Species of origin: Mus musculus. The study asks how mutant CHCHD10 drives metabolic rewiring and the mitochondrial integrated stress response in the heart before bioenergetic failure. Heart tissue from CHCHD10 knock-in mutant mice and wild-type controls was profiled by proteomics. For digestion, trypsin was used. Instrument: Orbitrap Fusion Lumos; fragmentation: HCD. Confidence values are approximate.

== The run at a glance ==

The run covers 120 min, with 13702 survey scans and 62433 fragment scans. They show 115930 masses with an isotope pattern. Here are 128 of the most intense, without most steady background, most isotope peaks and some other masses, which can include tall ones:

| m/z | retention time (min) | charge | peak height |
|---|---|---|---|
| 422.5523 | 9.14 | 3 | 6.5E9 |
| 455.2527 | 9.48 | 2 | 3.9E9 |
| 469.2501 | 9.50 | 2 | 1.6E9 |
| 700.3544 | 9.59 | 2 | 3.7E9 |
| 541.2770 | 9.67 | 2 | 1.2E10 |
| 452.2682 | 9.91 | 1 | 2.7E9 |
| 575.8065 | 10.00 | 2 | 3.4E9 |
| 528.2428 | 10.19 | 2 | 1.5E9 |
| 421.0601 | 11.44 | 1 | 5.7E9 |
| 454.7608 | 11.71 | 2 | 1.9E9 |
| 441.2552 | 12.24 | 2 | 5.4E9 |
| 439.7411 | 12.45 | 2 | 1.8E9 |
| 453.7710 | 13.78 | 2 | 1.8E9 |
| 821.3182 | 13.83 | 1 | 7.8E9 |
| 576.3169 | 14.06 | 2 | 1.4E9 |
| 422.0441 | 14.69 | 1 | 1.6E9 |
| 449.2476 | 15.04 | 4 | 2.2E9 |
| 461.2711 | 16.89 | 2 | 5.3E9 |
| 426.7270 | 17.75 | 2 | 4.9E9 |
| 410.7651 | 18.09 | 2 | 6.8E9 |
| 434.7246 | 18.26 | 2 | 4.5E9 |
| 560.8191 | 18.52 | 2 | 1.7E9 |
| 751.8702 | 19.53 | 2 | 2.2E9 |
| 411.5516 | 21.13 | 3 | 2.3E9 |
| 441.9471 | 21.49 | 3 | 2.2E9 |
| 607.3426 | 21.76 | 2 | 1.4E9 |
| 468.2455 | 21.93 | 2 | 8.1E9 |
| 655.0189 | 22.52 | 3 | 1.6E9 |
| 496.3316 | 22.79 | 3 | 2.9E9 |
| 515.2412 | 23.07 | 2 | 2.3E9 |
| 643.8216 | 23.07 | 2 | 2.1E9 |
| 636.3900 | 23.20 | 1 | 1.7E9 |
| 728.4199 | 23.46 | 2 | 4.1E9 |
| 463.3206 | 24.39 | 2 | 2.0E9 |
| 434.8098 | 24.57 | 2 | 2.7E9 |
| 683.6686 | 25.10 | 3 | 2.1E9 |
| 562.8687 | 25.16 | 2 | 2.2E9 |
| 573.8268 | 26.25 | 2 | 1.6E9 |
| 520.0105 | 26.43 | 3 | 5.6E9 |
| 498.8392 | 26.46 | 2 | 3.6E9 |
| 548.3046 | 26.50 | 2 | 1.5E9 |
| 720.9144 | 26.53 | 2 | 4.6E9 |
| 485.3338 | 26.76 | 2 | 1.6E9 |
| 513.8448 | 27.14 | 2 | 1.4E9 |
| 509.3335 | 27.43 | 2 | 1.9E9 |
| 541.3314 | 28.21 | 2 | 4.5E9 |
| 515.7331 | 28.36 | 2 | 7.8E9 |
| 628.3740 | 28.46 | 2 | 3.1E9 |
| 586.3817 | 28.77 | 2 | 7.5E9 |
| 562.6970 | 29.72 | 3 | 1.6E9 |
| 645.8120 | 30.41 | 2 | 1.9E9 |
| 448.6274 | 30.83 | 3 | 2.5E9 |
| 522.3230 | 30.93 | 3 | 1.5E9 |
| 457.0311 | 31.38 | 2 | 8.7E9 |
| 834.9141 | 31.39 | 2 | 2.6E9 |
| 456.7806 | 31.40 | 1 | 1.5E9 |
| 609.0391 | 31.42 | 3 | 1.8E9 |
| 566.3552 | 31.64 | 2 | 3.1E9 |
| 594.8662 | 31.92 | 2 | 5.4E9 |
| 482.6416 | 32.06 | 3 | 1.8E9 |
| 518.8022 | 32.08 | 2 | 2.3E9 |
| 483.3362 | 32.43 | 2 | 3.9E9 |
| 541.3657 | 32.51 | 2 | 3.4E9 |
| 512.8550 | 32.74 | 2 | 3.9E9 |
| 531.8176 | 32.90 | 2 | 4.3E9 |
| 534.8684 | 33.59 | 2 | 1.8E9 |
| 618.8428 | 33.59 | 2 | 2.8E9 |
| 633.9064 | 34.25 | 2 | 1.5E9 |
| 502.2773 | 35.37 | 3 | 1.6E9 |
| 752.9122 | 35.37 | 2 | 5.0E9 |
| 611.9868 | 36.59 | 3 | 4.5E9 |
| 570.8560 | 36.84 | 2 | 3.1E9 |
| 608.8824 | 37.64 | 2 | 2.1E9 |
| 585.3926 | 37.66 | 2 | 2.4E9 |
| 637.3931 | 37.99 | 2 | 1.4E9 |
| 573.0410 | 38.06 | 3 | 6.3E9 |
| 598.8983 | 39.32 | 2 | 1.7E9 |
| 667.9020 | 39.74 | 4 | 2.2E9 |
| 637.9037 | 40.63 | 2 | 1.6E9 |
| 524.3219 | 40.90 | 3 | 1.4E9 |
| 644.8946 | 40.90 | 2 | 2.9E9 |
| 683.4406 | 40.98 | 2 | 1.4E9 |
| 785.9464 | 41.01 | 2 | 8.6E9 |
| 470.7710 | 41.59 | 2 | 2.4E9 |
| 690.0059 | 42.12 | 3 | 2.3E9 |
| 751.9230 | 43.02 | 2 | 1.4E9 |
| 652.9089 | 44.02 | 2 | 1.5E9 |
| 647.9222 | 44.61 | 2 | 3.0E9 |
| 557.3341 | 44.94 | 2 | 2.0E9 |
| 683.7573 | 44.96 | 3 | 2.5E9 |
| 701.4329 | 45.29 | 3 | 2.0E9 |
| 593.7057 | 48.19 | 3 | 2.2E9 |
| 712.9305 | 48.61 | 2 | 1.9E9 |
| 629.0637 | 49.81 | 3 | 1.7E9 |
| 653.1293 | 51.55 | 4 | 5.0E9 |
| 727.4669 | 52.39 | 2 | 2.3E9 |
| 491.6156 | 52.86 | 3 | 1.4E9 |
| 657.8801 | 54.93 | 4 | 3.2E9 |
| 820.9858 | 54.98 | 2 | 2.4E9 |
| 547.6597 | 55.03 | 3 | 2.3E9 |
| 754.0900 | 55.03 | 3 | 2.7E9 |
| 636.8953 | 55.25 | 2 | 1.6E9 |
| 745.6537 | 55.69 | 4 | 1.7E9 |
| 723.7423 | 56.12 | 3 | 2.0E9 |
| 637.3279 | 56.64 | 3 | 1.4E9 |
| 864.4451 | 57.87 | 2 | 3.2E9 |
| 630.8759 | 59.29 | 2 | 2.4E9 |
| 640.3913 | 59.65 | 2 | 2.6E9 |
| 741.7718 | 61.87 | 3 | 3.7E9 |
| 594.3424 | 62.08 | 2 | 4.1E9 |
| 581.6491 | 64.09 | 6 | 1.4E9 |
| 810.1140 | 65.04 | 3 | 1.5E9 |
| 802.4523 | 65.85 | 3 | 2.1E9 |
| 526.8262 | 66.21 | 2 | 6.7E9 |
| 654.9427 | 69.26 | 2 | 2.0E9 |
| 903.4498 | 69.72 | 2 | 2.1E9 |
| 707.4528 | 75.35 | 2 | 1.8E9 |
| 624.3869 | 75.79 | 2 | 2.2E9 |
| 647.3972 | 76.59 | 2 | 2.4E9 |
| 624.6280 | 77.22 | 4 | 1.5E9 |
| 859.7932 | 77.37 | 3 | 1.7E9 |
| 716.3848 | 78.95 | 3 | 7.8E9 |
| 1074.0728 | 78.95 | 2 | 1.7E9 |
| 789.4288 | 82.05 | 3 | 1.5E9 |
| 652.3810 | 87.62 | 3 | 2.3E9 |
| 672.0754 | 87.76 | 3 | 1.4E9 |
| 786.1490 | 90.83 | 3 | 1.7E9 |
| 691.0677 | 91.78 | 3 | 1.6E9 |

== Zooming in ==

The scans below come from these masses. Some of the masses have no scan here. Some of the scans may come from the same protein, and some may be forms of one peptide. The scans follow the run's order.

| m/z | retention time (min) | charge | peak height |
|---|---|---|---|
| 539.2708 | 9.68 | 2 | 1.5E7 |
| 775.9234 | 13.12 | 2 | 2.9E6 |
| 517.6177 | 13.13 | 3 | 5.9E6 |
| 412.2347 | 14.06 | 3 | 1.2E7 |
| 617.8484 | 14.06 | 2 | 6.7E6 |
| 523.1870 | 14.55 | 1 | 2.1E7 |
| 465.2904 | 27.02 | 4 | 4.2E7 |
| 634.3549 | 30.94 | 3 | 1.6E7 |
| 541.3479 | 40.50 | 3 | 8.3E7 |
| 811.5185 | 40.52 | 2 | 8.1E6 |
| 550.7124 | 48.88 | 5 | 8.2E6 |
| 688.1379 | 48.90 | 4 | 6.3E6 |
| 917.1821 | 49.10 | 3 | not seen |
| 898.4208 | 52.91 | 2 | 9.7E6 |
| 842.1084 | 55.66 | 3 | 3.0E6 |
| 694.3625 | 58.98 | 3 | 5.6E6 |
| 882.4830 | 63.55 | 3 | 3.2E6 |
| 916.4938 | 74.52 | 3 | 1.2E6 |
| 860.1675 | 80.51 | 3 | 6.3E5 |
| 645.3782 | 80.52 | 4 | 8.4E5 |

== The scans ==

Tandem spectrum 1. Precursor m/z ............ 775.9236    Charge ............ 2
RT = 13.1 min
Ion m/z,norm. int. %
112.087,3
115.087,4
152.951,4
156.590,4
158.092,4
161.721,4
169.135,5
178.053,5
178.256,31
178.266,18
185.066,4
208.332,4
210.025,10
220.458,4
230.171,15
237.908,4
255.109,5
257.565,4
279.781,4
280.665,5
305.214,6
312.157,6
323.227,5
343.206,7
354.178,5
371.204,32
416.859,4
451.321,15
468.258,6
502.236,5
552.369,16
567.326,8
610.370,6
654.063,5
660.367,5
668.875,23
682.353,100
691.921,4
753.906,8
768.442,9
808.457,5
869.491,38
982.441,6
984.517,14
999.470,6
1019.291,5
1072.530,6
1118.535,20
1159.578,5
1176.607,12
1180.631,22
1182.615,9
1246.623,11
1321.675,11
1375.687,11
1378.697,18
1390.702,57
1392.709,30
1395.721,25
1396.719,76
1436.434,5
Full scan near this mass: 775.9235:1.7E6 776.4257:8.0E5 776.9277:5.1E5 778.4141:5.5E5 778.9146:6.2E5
Candidate peptides:
#1 VDRPVDTSETK(tmtpro) | 0.99
Peaks accounted for: [(451.321, "y1"), (552.369, "y2"), (768.442, "y4"), (869.491, "y5"), (984.517, "y6"), (1180.631, "y8"), (668.875, "y9^2"), (371.204, "b3"), (468.258, "b4"), (567.326, "b5"), (682.353, "b6"), (999.470, "b9"), (660.367, "y9-NH3^2"), (354.178, "b3-NH3"), (982.441, "b9-NH3"), (343.206, "a3"), (312.157, "int. PVD"), (112.087, "imm R-NH3"), (305.214, "whole tag")]

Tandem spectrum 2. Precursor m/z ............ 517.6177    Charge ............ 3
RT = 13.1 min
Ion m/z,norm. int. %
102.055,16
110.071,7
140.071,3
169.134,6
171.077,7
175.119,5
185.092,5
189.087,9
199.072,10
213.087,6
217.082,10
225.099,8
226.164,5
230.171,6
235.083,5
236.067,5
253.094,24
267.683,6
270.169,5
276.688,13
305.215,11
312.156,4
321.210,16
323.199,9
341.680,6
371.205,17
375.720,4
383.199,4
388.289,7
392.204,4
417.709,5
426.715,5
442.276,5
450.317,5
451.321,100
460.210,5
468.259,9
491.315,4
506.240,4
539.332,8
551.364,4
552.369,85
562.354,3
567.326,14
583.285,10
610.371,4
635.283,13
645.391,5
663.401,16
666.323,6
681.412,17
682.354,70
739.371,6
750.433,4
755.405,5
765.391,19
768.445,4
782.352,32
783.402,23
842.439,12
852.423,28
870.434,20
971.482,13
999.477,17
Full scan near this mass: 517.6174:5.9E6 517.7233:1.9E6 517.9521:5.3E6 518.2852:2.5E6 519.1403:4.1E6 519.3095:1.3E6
The same neutral mass as scan 1, at another charge and at about the same time. The peaks in common include scan 1's b3, b4, b5, b6, b9, y1, y2 and y4.
Candidate peptides:
#1 VDRPVDTSETK(tmtpro) | 0.99
Peaks accounted for: [(451.321, "y1"), (226.164, "y1^2"), (552.369, "y2"), (276.688, "y2^2"), (681.412, "y3"), (768.445, "y4"), (371.205, "b3"), (468.259, "b4"), (567.326, "b5"), (682.354, "b6"), (341.680, "b6^2"), (783.402, "b7"), (392.204, "b7^2"), (870.434, "b8"), (999.477, "b9"), (267.683, "y2-H2O^2"), (663.401, "y3-H2O"), (750.433, "y4-H2O"), (375.720, "y4-H2O^2"), (765.391, "b7-H2O"), (383.199, "b7-H2O^2"), (852.423, "b8-H2O"), (426.715, "b8-H2O^2"), (539.332, "a5"), (755.405, "a7"), (842.439, "a8"), (971.482, "a9"), (171.077, "int. TS-H2O"), (189.087, "int. TS"), (199.072, "int. DT-H2O"), (217.082, "int. DT"), (312.156, "int. PVD"), (102.055, "imm E"), (305.215, "whole tag")]

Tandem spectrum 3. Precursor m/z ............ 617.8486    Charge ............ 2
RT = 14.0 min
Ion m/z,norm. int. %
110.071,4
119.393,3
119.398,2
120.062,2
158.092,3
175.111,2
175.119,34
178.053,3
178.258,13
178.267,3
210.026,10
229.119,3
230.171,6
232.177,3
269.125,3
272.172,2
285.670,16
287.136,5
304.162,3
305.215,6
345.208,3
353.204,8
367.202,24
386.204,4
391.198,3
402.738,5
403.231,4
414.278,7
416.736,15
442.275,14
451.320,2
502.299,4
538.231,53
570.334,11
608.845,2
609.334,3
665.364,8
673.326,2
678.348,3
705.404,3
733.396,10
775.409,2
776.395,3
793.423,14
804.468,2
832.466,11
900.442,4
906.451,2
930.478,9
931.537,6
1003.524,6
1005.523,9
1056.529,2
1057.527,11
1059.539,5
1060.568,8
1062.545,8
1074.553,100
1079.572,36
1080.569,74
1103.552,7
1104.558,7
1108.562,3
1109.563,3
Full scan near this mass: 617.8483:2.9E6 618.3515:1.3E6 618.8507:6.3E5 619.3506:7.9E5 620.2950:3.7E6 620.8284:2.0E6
Candidate peptides:
#1 (tmtpro)-HQYVVER | 0.99
Peaks accounted for: [(175.119, "y1"), (304.162, "y2"), (403.231, "y3"), (502.299, "y4"), (665.364, "y5"), (793.423, "y6"), (442.275, "b1"), (570.334, "b2"), (733.396, "b3"), (832.466, "b4"), (416.736, "b4^2"), (931.537, "b5"), (1060.568, "b6"), (158.092, "y1-NH3"), (287.136, "y2-NH3"), (386.204, "y3-NH3"), (775.409, "y6-H2O"), (776.395, "y6-NH3"), (414.278, "a1"), (705.404, "a3"), (804.468, "a4"), (608.845, "prec-H2O^2"), (609.334, "prec-NH3^2"), (391.198, "int. QYV"), (110.071, "imm H"), (305.215, "whole tag")]

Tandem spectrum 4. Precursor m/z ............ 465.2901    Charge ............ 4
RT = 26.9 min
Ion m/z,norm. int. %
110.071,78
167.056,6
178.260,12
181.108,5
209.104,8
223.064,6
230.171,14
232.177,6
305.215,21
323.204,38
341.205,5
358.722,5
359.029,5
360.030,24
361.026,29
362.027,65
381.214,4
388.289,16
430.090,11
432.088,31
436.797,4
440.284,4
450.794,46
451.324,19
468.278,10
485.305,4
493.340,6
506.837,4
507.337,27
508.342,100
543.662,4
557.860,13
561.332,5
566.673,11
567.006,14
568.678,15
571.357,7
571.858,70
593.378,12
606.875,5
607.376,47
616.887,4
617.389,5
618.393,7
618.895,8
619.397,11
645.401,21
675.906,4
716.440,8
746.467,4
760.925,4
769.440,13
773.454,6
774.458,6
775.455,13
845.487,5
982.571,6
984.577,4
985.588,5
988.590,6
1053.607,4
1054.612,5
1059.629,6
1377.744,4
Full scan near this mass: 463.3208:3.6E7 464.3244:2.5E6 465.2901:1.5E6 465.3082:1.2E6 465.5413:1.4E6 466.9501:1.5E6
Candidate peptides:
#1 (tmtpro)-YK(tmtpro)IEAHGK(tmtpro) | 0.99
Peaks accounted for: [(451.324, "y1"), (508.342, "y2"), (645.401, "y3"), (323.204, "y3^2"), (716.440, "y4"), (358.722, "y4^2"), (845.487, "y5"), (468.278, "b1"), (450.794, "b2^2"), (507.337, "b3^2"), (571.858, "b4^2"), (607.376, "b5^2"), (675.906, "b6^2"), (440.284, "a1"), (181.108, "int. AH-CO"), (209.104, "int. AH"), (110.071, "imm H"), (305.215, "whole tag")]

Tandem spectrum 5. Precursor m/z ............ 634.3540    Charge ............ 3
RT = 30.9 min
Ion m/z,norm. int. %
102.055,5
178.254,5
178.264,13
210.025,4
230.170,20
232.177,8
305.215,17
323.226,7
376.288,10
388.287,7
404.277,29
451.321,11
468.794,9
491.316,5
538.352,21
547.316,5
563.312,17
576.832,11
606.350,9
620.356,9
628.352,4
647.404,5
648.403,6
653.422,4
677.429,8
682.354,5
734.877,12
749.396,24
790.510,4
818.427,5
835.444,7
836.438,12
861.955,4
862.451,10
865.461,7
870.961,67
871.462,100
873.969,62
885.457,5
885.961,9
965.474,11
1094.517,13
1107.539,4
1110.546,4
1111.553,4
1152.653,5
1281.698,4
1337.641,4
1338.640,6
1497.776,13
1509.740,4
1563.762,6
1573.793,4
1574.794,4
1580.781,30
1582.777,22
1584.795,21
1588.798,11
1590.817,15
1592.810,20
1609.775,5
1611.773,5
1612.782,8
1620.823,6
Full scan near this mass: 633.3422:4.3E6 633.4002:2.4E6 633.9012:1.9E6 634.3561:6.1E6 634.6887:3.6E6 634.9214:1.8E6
Candidate peptides:
#1 (tmtpro)-VSEESEELRSK(tmtpro) | 0.99
Peaks accounted for: [(451.321, "y1"), (538.352, "y2"), (468.794, "y5^2"), (1152.653, "y7"), (576.832, "y7^2"), (1281.698, "y8"), (1497.776, "y10"), (491.316, "b2"), (620.356, "b3"), (749.396, "b4"), (836.438, "b5"), (965.474, "b6"), (1094.517, "b7"), (682.354, "b9^2"), (677.429, "y3-NH3"), (790.510, "y4-NH3"), (818.427, "b5-H2O"), (376.288, "a1"), (628.352, "prec-H2O^3"), (102.055, "imm E"), (305.215, "whole tag")]

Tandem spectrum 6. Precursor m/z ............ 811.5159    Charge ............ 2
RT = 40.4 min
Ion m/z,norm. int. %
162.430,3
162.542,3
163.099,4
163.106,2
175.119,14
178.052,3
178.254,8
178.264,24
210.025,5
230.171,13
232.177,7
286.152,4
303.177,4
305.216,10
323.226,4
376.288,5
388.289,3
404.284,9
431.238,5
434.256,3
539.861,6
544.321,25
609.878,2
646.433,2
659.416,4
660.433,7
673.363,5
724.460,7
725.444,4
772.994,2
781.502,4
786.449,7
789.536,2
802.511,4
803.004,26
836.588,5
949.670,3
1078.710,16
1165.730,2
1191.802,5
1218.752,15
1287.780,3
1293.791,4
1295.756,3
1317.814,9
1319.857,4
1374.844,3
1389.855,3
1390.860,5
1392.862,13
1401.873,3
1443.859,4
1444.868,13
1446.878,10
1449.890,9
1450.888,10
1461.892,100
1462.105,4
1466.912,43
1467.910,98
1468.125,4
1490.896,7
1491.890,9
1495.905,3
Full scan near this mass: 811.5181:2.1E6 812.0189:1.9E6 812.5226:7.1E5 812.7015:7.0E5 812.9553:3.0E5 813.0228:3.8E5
Candidate peptides:
#1 (tmtpro)-VK(tmtpro)LEIQQR | 0.99
Peaks accounted for: [(175.119, "y1"), (303.177, "y2"), (431.238, "y3"), (544.321, "y4"), (673.363, "y5"), (786.449, "y6"), (1218.752, "y7"), (609.878, "y7^2"), (404.284, "b1"), (836.588, "b2"), (949.670, "b3"), (1078.710, "b4"), (539.861, "b4^2"), (1191.802, "b5"), (1319.857, "b6"), (660.433, "b6^2"), (724.460, "b7^2"), (286.152, "y2-NH3"), (376.288, "a1"), (802.511, "prec-H2O^2"), (803.004, "prec-NH3^2"), (305.216, "whole tag")]

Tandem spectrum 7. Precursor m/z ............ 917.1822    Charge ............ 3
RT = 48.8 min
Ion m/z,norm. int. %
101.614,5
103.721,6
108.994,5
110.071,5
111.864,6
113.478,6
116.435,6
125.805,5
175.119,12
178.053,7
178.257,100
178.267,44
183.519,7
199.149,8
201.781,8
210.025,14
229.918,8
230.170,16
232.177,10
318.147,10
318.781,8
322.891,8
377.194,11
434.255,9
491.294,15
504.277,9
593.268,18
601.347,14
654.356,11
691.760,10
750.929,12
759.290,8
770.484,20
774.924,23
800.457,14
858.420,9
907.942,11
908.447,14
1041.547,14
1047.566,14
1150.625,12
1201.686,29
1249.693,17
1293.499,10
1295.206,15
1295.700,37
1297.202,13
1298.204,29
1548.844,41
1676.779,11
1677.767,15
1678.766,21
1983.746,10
Candidate peptides:
#1 (tmtpro)-WYK(tmtpro)DGIEVHAGDK(tmtpro)YR | 0.99
Peaks accounted for: [(175.119, "y1"), (770.484, "y3"), (1150.625, "y7"), (1249.693, "y8"), (1548.844, "y11"), (774.924, "y11^2"), (491.294, "b1"), (654.356, "b2"), (1201.686, "b4"), (601.347, "b4^2"), (800.457, "b8^2"), (434.255, "y4-H2O^2"), (110.071, "imm H")]

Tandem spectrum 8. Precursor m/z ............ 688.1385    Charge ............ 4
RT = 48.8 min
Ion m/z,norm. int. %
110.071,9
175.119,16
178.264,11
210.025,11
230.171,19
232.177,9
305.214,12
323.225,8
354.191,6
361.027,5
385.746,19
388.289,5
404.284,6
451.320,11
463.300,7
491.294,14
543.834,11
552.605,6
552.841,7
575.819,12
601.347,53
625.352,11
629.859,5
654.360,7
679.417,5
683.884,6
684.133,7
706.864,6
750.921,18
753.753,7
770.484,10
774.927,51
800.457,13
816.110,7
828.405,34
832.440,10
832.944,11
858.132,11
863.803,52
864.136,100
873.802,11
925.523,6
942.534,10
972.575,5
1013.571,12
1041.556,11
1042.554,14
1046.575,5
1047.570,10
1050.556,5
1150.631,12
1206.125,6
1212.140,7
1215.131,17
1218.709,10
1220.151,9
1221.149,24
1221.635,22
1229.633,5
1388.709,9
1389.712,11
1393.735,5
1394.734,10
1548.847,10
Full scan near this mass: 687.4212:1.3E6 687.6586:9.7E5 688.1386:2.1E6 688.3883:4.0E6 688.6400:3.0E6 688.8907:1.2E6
Same neutral mass as scan 7, in a different charge state and at about the same time. The peaks in common include scan 7's b2, b4^2, b8^2, y1, y3, y7, y11 and y11^2.
Candidate peptides:
#1 (tmtpro)-WYK(tmtpro)DGIEVHAGDK(tmtpro)YR | 0.99
Peaks accounted for: [(175.119, "y1"), (770.484, "y3"), (385.746, "y3^2"), (942.534, "y5"), (1013.571, "y6"), (1150.631, "y7"), (575.819, "y7^2"), (625.352, "y8^2"), (1548.847, "y11"), (774.927, "y11^2"), (832.440, "y12^2"), (753.753, "y14^3"), (491.294, "b1"), (654.360, "b2"), (543.834, "b3^2"), (601.347, "b4^2"), (629.859, "b5^2"), (750.921, "b7^2"), (800.457, "b8^2"), (463.300, "a1"), (683.884, "prec-NH3^4"), (110.071, "imm H"), (305.214, "whole tag"), (684.133, "prec-NH3^4 M+1"), (832.944, "y12^2 M+1")]

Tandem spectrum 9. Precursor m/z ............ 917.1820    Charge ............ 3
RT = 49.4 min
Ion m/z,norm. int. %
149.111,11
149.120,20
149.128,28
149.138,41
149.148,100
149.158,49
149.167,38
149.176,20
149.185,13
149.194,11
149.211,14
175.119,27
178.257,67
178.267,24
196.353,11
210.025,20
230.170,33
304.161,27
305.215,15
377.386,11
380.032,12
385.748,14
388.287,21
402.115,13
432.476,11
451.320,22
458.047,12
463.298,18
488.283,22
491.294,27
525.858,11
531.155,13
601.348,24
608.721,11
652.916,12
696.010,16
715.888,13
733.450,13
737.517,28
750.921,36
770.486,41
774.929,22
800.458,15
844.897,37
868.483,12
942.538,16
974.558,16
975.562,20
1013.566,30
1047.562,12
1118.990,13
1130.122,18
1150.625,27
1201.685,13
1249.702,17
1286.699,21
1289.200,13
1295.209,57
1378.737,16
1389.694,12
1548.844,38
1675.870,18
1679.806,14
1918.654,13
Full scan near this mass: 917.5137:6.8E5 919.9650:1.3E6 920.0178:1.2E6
The same precursor as scan 7. The peaks in common include that scan's b4^2, b8^2, y1, y3, y7, y8, y11 and y11^2.
Candidate peptides:
#1 (tmtpro)-WYK(tmtpro)DGIEVHAGDK(tmtpro)YR | 0.99
Peaks accounted for: [(175.119, "y1"), (770.486, "y3"), (385.748, "y3^2"), (942.538, "y5"), (1013.566, "y6"), (1150.625, "y7"), (1249.702, "y8"), (1378.737, "y9"), (1548.844, "y11"), (774.929, "y11^2"), (1130.122, "y14^2"), (491.294, "b1"), (1201.685, "b4"), (601.348, "b4^2"), (750.921, "b7^2"), (800.458, "b8^2"), (868.483, "y4-NH3"), (463.298, "a1"), (305.215, "whole tag")]

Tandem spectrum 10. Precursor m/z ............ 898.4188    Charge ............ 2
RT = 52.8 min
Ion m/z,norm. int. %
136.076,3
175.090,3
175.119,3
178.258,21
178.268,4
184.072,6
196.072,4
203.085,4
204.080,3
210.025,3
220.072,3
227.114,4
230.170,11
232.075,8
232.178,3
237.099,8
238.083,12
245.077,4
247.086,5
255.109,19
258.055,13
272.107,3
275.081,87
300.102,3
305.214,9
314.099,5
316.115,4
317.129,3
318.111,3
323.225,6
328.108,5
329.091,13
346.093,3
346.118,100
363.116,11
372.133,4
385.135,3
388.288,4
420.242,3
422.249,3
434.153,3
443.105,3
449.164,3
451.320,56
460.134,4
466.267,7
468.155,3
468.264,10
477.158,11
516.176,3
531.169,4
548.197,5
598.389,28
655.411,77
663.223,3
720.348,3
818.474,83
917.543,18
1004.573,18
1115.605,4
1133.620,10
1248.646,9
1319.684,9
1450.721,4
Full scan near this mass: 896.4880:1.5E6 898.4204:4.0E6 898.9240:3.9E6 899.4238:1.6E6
Candidate peptides:
#1 NC(cam)AMADESVYGFK(tmtpro) | 0.99
Peaks accounted for: [(451.320, "y1"), (598.389, "y2"), (655.411, "y3"), (818.474, "y4"), (917.543, "y5"), (1004.573, "y6"), (1133.620, "y7"), (1248.646, "y8"), (1319.684, "y9"), (1450.721, "y10"), (275.081, "b2"), (346.118, "b3"), (477.158, "b4"), (548.197, "b5"), (663.223, "b6"), (1115.605, "y7-H2O"), (258.055, "b2-NH3"), (328.108, "b3-H2O"), (329.091, "b3-NH3"), (460.134, "b4-NH3"), (531.169, "b5-NH3"), (247.086, "a2"), (449.164, "a4"), (175.090, "int. AM-CO"), (203.085, "int. AM"), (204.080, "int. C(cam)A-CO"), (232.075, "int. C(cam)A"), (245.077, "int. DE"), (316.115, "int. ADE"), (318.111, "int. MAD"), (363.116, "int. C(cam)AM"), (434.153, "int. C(cam)AMA"), (136.076, "imm Y"), (305.214, "whole tag")]

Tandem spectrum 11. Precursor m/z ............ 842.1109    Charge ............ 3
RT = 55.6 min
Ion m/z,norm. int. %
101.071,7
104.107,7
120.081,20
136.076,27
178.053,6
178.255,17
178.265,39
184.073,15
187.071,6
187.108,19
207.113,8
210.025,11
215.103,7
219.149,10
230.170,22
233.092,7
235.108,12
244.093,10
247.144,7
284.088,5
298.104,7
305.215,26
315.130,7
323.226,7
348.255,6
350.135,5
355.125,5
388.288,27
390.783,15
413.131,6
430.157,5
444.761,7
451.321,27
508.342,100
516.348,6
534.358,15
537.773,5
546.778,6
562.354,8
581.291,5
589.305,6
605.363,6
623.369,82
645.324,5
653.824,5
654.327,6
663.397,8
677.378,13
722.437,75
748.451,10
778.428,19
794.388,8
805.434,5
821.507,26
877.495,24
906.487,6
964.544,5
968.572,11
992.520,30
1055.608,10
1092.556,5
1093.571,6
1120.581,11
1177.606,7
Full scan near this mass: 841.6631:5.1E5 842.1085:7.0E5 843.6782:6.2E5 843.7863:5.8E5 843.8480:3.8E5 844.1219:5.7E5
Candidate peptides:
#1 DVTK(tmtpro)EDQGEYSFVVDGK(tmtpro) | 0.99
Peaks accounted for: [(451.321, "y1"), (508.342, "y2"), (623.369, "y3"), (722.437, "y4"), (821.507, "y5"), (968.572, "y6"), (1055.608, "y7"), (215.103, "b2"), (748.451, "b4"), (877.495, "b5"), (992.520, "b6"), (1120.581, "b7"), (1177.606, "b8"), (589.305, "b8^2"), (653.824, "b9^2"), (605.363, "y3-H2O"), (187.108, "a2"), (187.071, "int. GE"), (207.113, "int. SF-CO"), (219.149, "int. FV-CO"), (235.108, "int. SF"), (244.093, "int. DQ"), (247.144, "int. FV"), (315.130, "int. QGE"), (350.135, "int. GEY"), (430.157, "int. EDQG"), (516.348, "int. TK(tmtpro)-H2O"), (534.358, "int. TK(tmtpro)"), (562.354, "int. K(tmtpro)E"), (663.397, "int. TK(tmtpro)E"), (677.378, "int. K(tmtpro)ED"), (778.428, "int. TK(tmtpro)ED"), (805.434, "int. K(tmtpro)EDQ"), (101.071, "imm Q"), (120.081, "imm F"), (136.076, "imm Y"), (305.215, "whole tag"), (654.327, "b9^2 M+1")]

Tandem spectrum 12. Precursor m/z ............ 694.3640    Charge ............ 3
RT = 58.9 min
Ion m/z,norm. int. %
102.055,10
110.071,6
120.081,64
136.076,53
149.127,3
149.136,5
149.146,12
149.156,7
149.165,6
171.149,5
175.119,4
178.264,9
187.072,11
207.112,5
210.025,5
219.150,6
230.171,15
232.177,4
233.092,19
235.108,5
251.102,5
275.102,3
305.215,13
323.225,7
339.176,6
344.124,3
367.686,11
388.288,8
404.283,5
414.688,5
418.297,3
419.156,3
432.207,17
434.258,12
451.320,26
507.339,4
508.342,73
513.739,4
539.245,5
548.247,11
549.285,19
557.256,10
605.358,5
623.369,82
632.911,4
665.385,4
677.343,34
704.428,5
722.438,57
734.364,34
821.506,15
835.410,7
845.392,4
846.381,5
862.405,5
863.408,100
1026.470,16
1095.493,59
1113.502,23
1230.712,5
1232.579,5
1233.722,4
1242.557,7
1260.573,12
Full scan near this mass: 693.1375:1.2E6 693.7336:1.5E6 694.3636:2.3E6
Compared with scan 11, the neutral mass is about 443.24 Da lighter. The peaks in common include that scan's y1, y2, y3, y4 and y5. Shifted by that mass: scan 11's b5 to 434.258 (b1 here), b6 to 549.285 (b2 here), b7 to 677.343 (b3 here), b8 to 734.364 (b4 here).
Candidate peptides:
#1 (tmtpro)-EDQGEYSFVVDGK(tmtpro) | 0.99
Peaks accounted for: [(451.320, "y1"), (508.342, "y2"), (623.369, "y3"), (722.438, "y4"), (821.506, "y5"), (434.258, "b1"), (549.285, "b2"), (677.343, "b3"), (734.364, "b4"), (863.408, "b5"), (1026.470, "b6"), (1113.502, "b7"), (1260.573, "b8"), (605.358, "y3-H2O"), (704.428, "y4-H2O"), (845.392, "b5-H2O"), (846.381, "b5-NH3"), (1095.493, "b7-H2O"), (1242.557, "b8-H2O"), (835.410, "a5"), (1232.579, "a8"), (187.072, "int. GE"), (207.112, "int. SF-CO"), (233.092, "int. YS-H2O"), (235.108, "int. SF"), (251.102, "int. YS"), (102.055, "imm E"), (120.081, "imm F"), (136.076, "imm Y"), (305.215, "whole tag")]

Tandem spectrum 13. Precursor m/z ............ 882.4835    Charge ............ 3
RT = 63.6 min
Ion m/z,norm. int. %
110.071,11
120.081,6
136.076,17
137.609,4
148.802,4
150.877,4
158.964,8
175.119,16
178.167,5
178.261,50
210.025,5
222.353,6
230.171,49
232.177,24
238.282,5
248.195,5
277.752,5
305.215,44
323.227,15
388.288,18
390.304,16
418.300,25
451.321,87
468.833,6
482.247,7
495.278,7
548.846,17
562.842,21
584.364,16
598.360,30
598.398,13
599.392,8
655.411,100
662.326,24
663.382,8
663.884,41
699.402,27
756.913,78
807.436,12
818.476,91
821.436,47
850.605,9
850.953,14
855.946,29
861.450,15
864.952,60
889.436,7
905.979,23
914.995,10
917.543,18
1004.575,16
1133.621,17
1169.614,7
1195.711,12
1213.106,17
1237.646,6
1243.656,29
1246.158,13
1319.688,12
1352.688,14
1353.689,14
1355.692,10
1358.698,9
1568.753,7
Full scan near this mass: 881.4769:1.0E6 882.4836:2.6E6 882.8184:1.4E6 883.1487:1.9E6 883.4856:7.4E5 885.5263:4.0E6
Relative to scan 10, the neutral mass is about 849.61 Da heavier. Shared peaks include that scan's y1, y3, y4, y5, y6, y7 and y9. Moved by the same mass: scan 10's b3 to 1195.711 (b5 here).
Candidate peptides:
#1 (tmtpro)-IK(tmtpro)NC(cam)AMADESVYGFK(tmtpro) | 0.99
Peaks accounted for: [(451.321, "y1"), (655.411, "y3"), (818.476, "y4"), (917.543, "y5"), (1004.575, "y6"), (1133.621, "y7"), (1319.688, "y9"), (418.300, "b1"), (850.605, "b2"), (562.842, "b4^2"), (1195.711, "b5"), (598.360, "b5^2"), (663.884, "b6^2"), (699.402, "b7^2"), (756.913, "b8^2"), (821.436, "b9^2"), (864.952, "b10^2"), (855.946, "b10-H2O^2"), (905.979, "b11-NH3^2"), (390.304, "a1"), (120.081, "imm F"), (136.076, "imm Y"), (305.215, "whole tag")]

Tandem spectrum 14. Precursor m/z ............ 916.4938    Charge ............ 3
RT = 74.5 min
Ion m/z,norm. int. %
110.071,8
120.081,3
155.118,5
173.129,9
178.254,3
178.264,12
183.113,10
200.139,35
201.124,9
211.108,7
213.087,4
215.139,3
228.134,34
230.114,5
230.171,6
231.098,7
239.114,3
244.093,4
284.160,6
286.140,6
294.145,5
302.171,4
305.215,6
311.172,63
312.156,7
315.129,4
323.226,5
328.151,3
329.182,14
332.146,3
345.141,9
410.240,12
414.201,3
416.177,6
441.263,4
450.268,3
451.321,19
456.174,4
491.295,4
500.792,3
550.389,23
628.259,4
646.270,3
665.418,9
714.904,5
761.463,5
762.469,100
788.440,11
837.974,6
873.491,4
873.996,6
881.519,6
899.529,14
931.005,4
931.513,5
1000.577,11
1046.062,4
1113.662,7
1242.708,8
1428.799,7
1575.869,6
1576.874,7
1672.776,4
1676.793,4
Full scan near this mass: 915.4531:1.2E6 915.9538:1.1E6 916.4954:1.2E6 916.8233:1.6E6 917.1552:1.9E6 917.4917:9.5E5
Candidate peptides:
#1 NLTVTETQDAVFSVELTHPDVK(tmtpro) | 0.90
Peaks accounted for: [(451.321, "y1"), (550.389, "y2"), (665.418, "y3"), (762.469, "y4"), (899.529, "y5"), (450.268, "y5^2"), (1000.577, "y6"), (500.792, "y6^2"), (1113.662, "y7"), (1242.708, "y8"), (1428.799, "y10"), (714.904, "y10^2"), (1575.869, "y11"), (788.440, "y11^2"), (837.974, "y12^2"), (873.491, "y13^2"), (931.005, "y14^2"), (228.134, "b2"), (329.182, "b3"), (881.519, "y5-H2O"), (441.263, "y5-H2O^2"), (211.108, "b2-NH3"), (311.172, "b3-H2O"), (312.156, "b3-NH3"), (410.240, "b4-H2O"), (200.139, "a2"), (173.129, "int. TV-CO"), (183.113, "int. TV-H2O"), (201.124, "int. TV"), (213.087, "int. PD"), (215.139, "int. LT"), (230.114, "int. TQ"), (231.098, "int. TE"), (239.114, "int. TH"), (244.093, "int. QD"), (284.160, "int. TVT-H2O"), (286.140, "int. DAV"), (302.171, "int. TVT"), (315.129, "int. QDA"), (332.146, "int. TET"), (345.141, "int. TQD"), (414.201, "int. QDAV"), (416.177, "int. TQDA"), (110.071, "imm H"), (120.081, "imm F"), (305.215, "whole tag"), (873.996, "y13^2 M+1"), (931.513, "y14^2 M+1"), (1576.874, "y11 M+1")]

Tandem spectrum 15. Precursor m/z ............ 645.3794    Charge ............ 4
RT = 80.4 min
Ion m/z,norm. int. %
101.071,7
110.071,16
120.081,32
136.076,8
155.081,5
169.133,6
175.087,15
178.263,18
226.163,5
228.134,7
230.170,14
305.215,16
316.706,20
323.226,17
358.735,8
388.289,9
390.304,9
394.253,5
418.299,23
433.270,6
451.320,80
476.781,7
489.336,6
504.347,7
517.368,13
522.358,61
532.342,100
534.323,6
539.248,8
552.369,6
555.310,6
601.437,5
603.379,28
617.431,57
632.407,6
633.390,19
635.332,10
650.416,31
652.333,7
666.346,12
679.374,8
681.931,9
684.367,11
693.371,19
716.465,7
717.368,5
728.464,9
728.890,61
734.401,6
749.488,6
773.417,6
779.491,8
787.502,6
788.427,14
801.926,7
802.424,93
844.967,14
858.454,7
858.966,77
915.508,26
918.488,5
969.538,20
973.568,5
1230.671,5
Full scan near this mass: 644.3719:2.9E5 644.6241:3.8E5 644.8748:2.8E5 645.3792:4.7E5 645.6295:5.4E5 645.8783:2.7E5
Candidate peptides:
#1 (tmtpro)-AINIAGETSSHAFLLVQAK(tmtpro) | 0.98
Peaks accounted for: [(451.320, "y1"), (226.163, "y1^2"), (522.358, "y2"), (650.416, "y3"), (749.488, "y4"), (489.336, "b2"), (603.379, "b3"), (716.465, "b4"), (787.502, "b5"), (973.568, "b7"), (693.371, "b11^2"), (728.890, "b12^2"), (802.424, "b13^2"), (858.966, "b14^2"), (915.508, "b15^2"), (504.347, "y2-H2O"), (632.407, "y3-H2O"), (633.390, "y3-NH3"), (1230.671, "b10-H2O"), (684.367, "b11-H2O^2"), (228.134, "int. IN"), (101.071, "imm Q"), (110.071, "imm H"), (120.081, "imm F"), (305.215, "whole tag")]

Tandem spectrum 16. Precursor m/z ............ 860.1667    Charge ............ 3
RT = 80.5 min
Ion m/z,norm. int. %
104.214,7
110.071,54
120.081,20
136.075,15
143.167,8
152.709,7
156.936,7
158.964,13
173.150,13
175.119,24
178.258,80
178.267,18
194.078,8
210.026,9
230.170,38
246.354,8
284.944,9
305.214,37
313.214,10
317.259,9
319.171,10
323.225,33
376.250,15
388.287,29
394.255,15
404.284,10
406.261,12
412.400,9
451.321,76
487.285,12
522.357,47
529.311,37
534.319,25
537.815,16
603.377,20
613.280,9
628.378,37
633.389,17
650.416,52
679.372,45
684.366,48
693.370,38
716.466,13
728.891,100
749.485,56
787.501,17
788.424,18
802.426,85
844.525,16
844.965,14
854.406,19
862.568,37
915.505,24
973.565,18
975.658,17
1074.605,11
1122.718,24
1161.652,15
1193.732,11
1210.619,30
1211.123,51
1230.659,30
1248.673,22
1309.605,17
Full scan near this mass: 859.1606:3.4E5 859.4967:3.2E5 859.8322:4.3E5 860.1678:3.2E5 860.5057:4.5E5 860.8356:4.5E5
Same neutral mass as scan 15, at another charge and at about the same time. Shared peaks include scan 15's b11^2, b12^2, b13^2, b15^2, y1, y2, y3 and y4.
Candidate peptides:
#1 (tmtpro)-AINIAGETSSHAFLLVQAK(tmtpro) | 0.99
Peaks accounted for: [(451.321, "y1"), (522.357, "y2"), (650.416, "y3"), (749.485, "y4"), (862.568, "y5"), (975.658, "y6"), (1122.718, "y7"), (376.250, "b1"), (603.377, "b3"), (716.466, "b4"), (787.501, "b5"), (844.525, "b6"), (973.565, "b7"), (1074.605, "b8"), (1161.652, "b9"), (1248.673, "b10"), (693.370, "b11^2"), (728.891, "b12^2"), (802.426, "b13^2"), (915.505, "b15^2"), (633.389, "y3-NH3"), (1230.659, "b10-H2O"), (684.366, "b11-H2O^2"), (110.071, "imm H"), (120.081, "imm F"), (305.214, "whole tag")]

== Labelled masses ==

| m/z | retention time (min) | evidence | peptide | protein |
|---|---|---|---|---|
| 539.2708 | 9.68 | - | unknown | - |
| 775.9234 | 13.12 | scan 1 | VDRPVDTSETK(tmtpro) | Ttn |
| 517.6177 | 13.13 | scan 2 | VDRPVDTSETK(tmtpro) | Ttn |
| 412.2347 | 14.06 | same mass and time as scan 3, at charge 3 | (tmtpro)-HQYVVER | Ttn |
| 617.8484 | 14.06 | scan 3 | (tmtpro)-HQYVVER | Ttn |
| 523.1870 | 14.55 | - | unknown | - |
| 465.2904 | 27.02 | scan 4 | (tmtpro)-YK(tmtpro)IEAHGK(tmtpro) | Ttn |
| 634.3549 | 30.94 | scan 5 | (tmtpro)-VSEESEELRSK(tmtpro) | Ttn |
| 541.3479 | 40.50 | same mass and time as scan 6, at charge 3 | (tmtpro)-VK(tmtpro)LEIQQR | Ttn |
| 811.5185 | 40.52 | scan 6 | (tmtpro)-VK(tmtpro)LEIQQR | Ttn |
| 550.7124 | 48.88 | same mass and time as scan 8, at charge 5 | (tmtpro)-WYK(tmtpro)DGIEVHAGDK(tmtpro)YR | Ttn |
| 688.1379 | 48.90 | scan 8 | (tmtpro)-WYK(tmtpro)DGIEVHAGDK(tmtpro)YR | Ttn |
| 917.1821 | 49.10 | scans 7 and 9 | (tmtpro)-WYK(tmtpro)DGIEVHAGDK(tmtpro)YR | Ttn |
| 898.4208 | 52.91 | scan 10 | NC(cam)AMADESVYGFK(tmtpro) | Ttn |
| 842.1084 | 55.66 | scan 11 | DVTK(tmtpro)EDQGEYSFVVDGK(tmtpro) | Ttn |
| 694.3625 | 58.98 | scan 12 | (tmtpro)-EDQGEYSFVVDGK(tmtpro) | Ttn |
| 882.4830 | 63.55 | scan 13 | (tmtpro)-IK(tmtpro)NC(cam)AMADESVYGFK(tmtpro) | Ttn |
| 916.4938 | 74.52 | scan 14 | NLTVTETQDAVFSVELTHPDVK(tmtpro) | Ttn |
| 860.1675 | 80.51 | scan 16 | (tmtpro)-AINIAGETSSHAFLLVQAK(tmtpro) | Ttn |
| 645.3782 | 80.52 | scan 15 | (tmtpro)-AINIAGETSSHAFLLVQAK(tmtpro) | Ttn |

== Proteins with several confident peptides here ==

- Scans 1, 2, 3, 4, 5, 6, 7, 8, 9, 10, 11, 12, 13, 14, 15 and 16: 12 peptides of Titin (Ttn, A2ASS6). These scans cover residues 1931-1938, 1970-1980, 1996-2006, 2159-2177, 2213-2227, 2333-2349, 2584-2591, 2721-2742, 2772-2786 and 3200-3206 of its 35213 residues.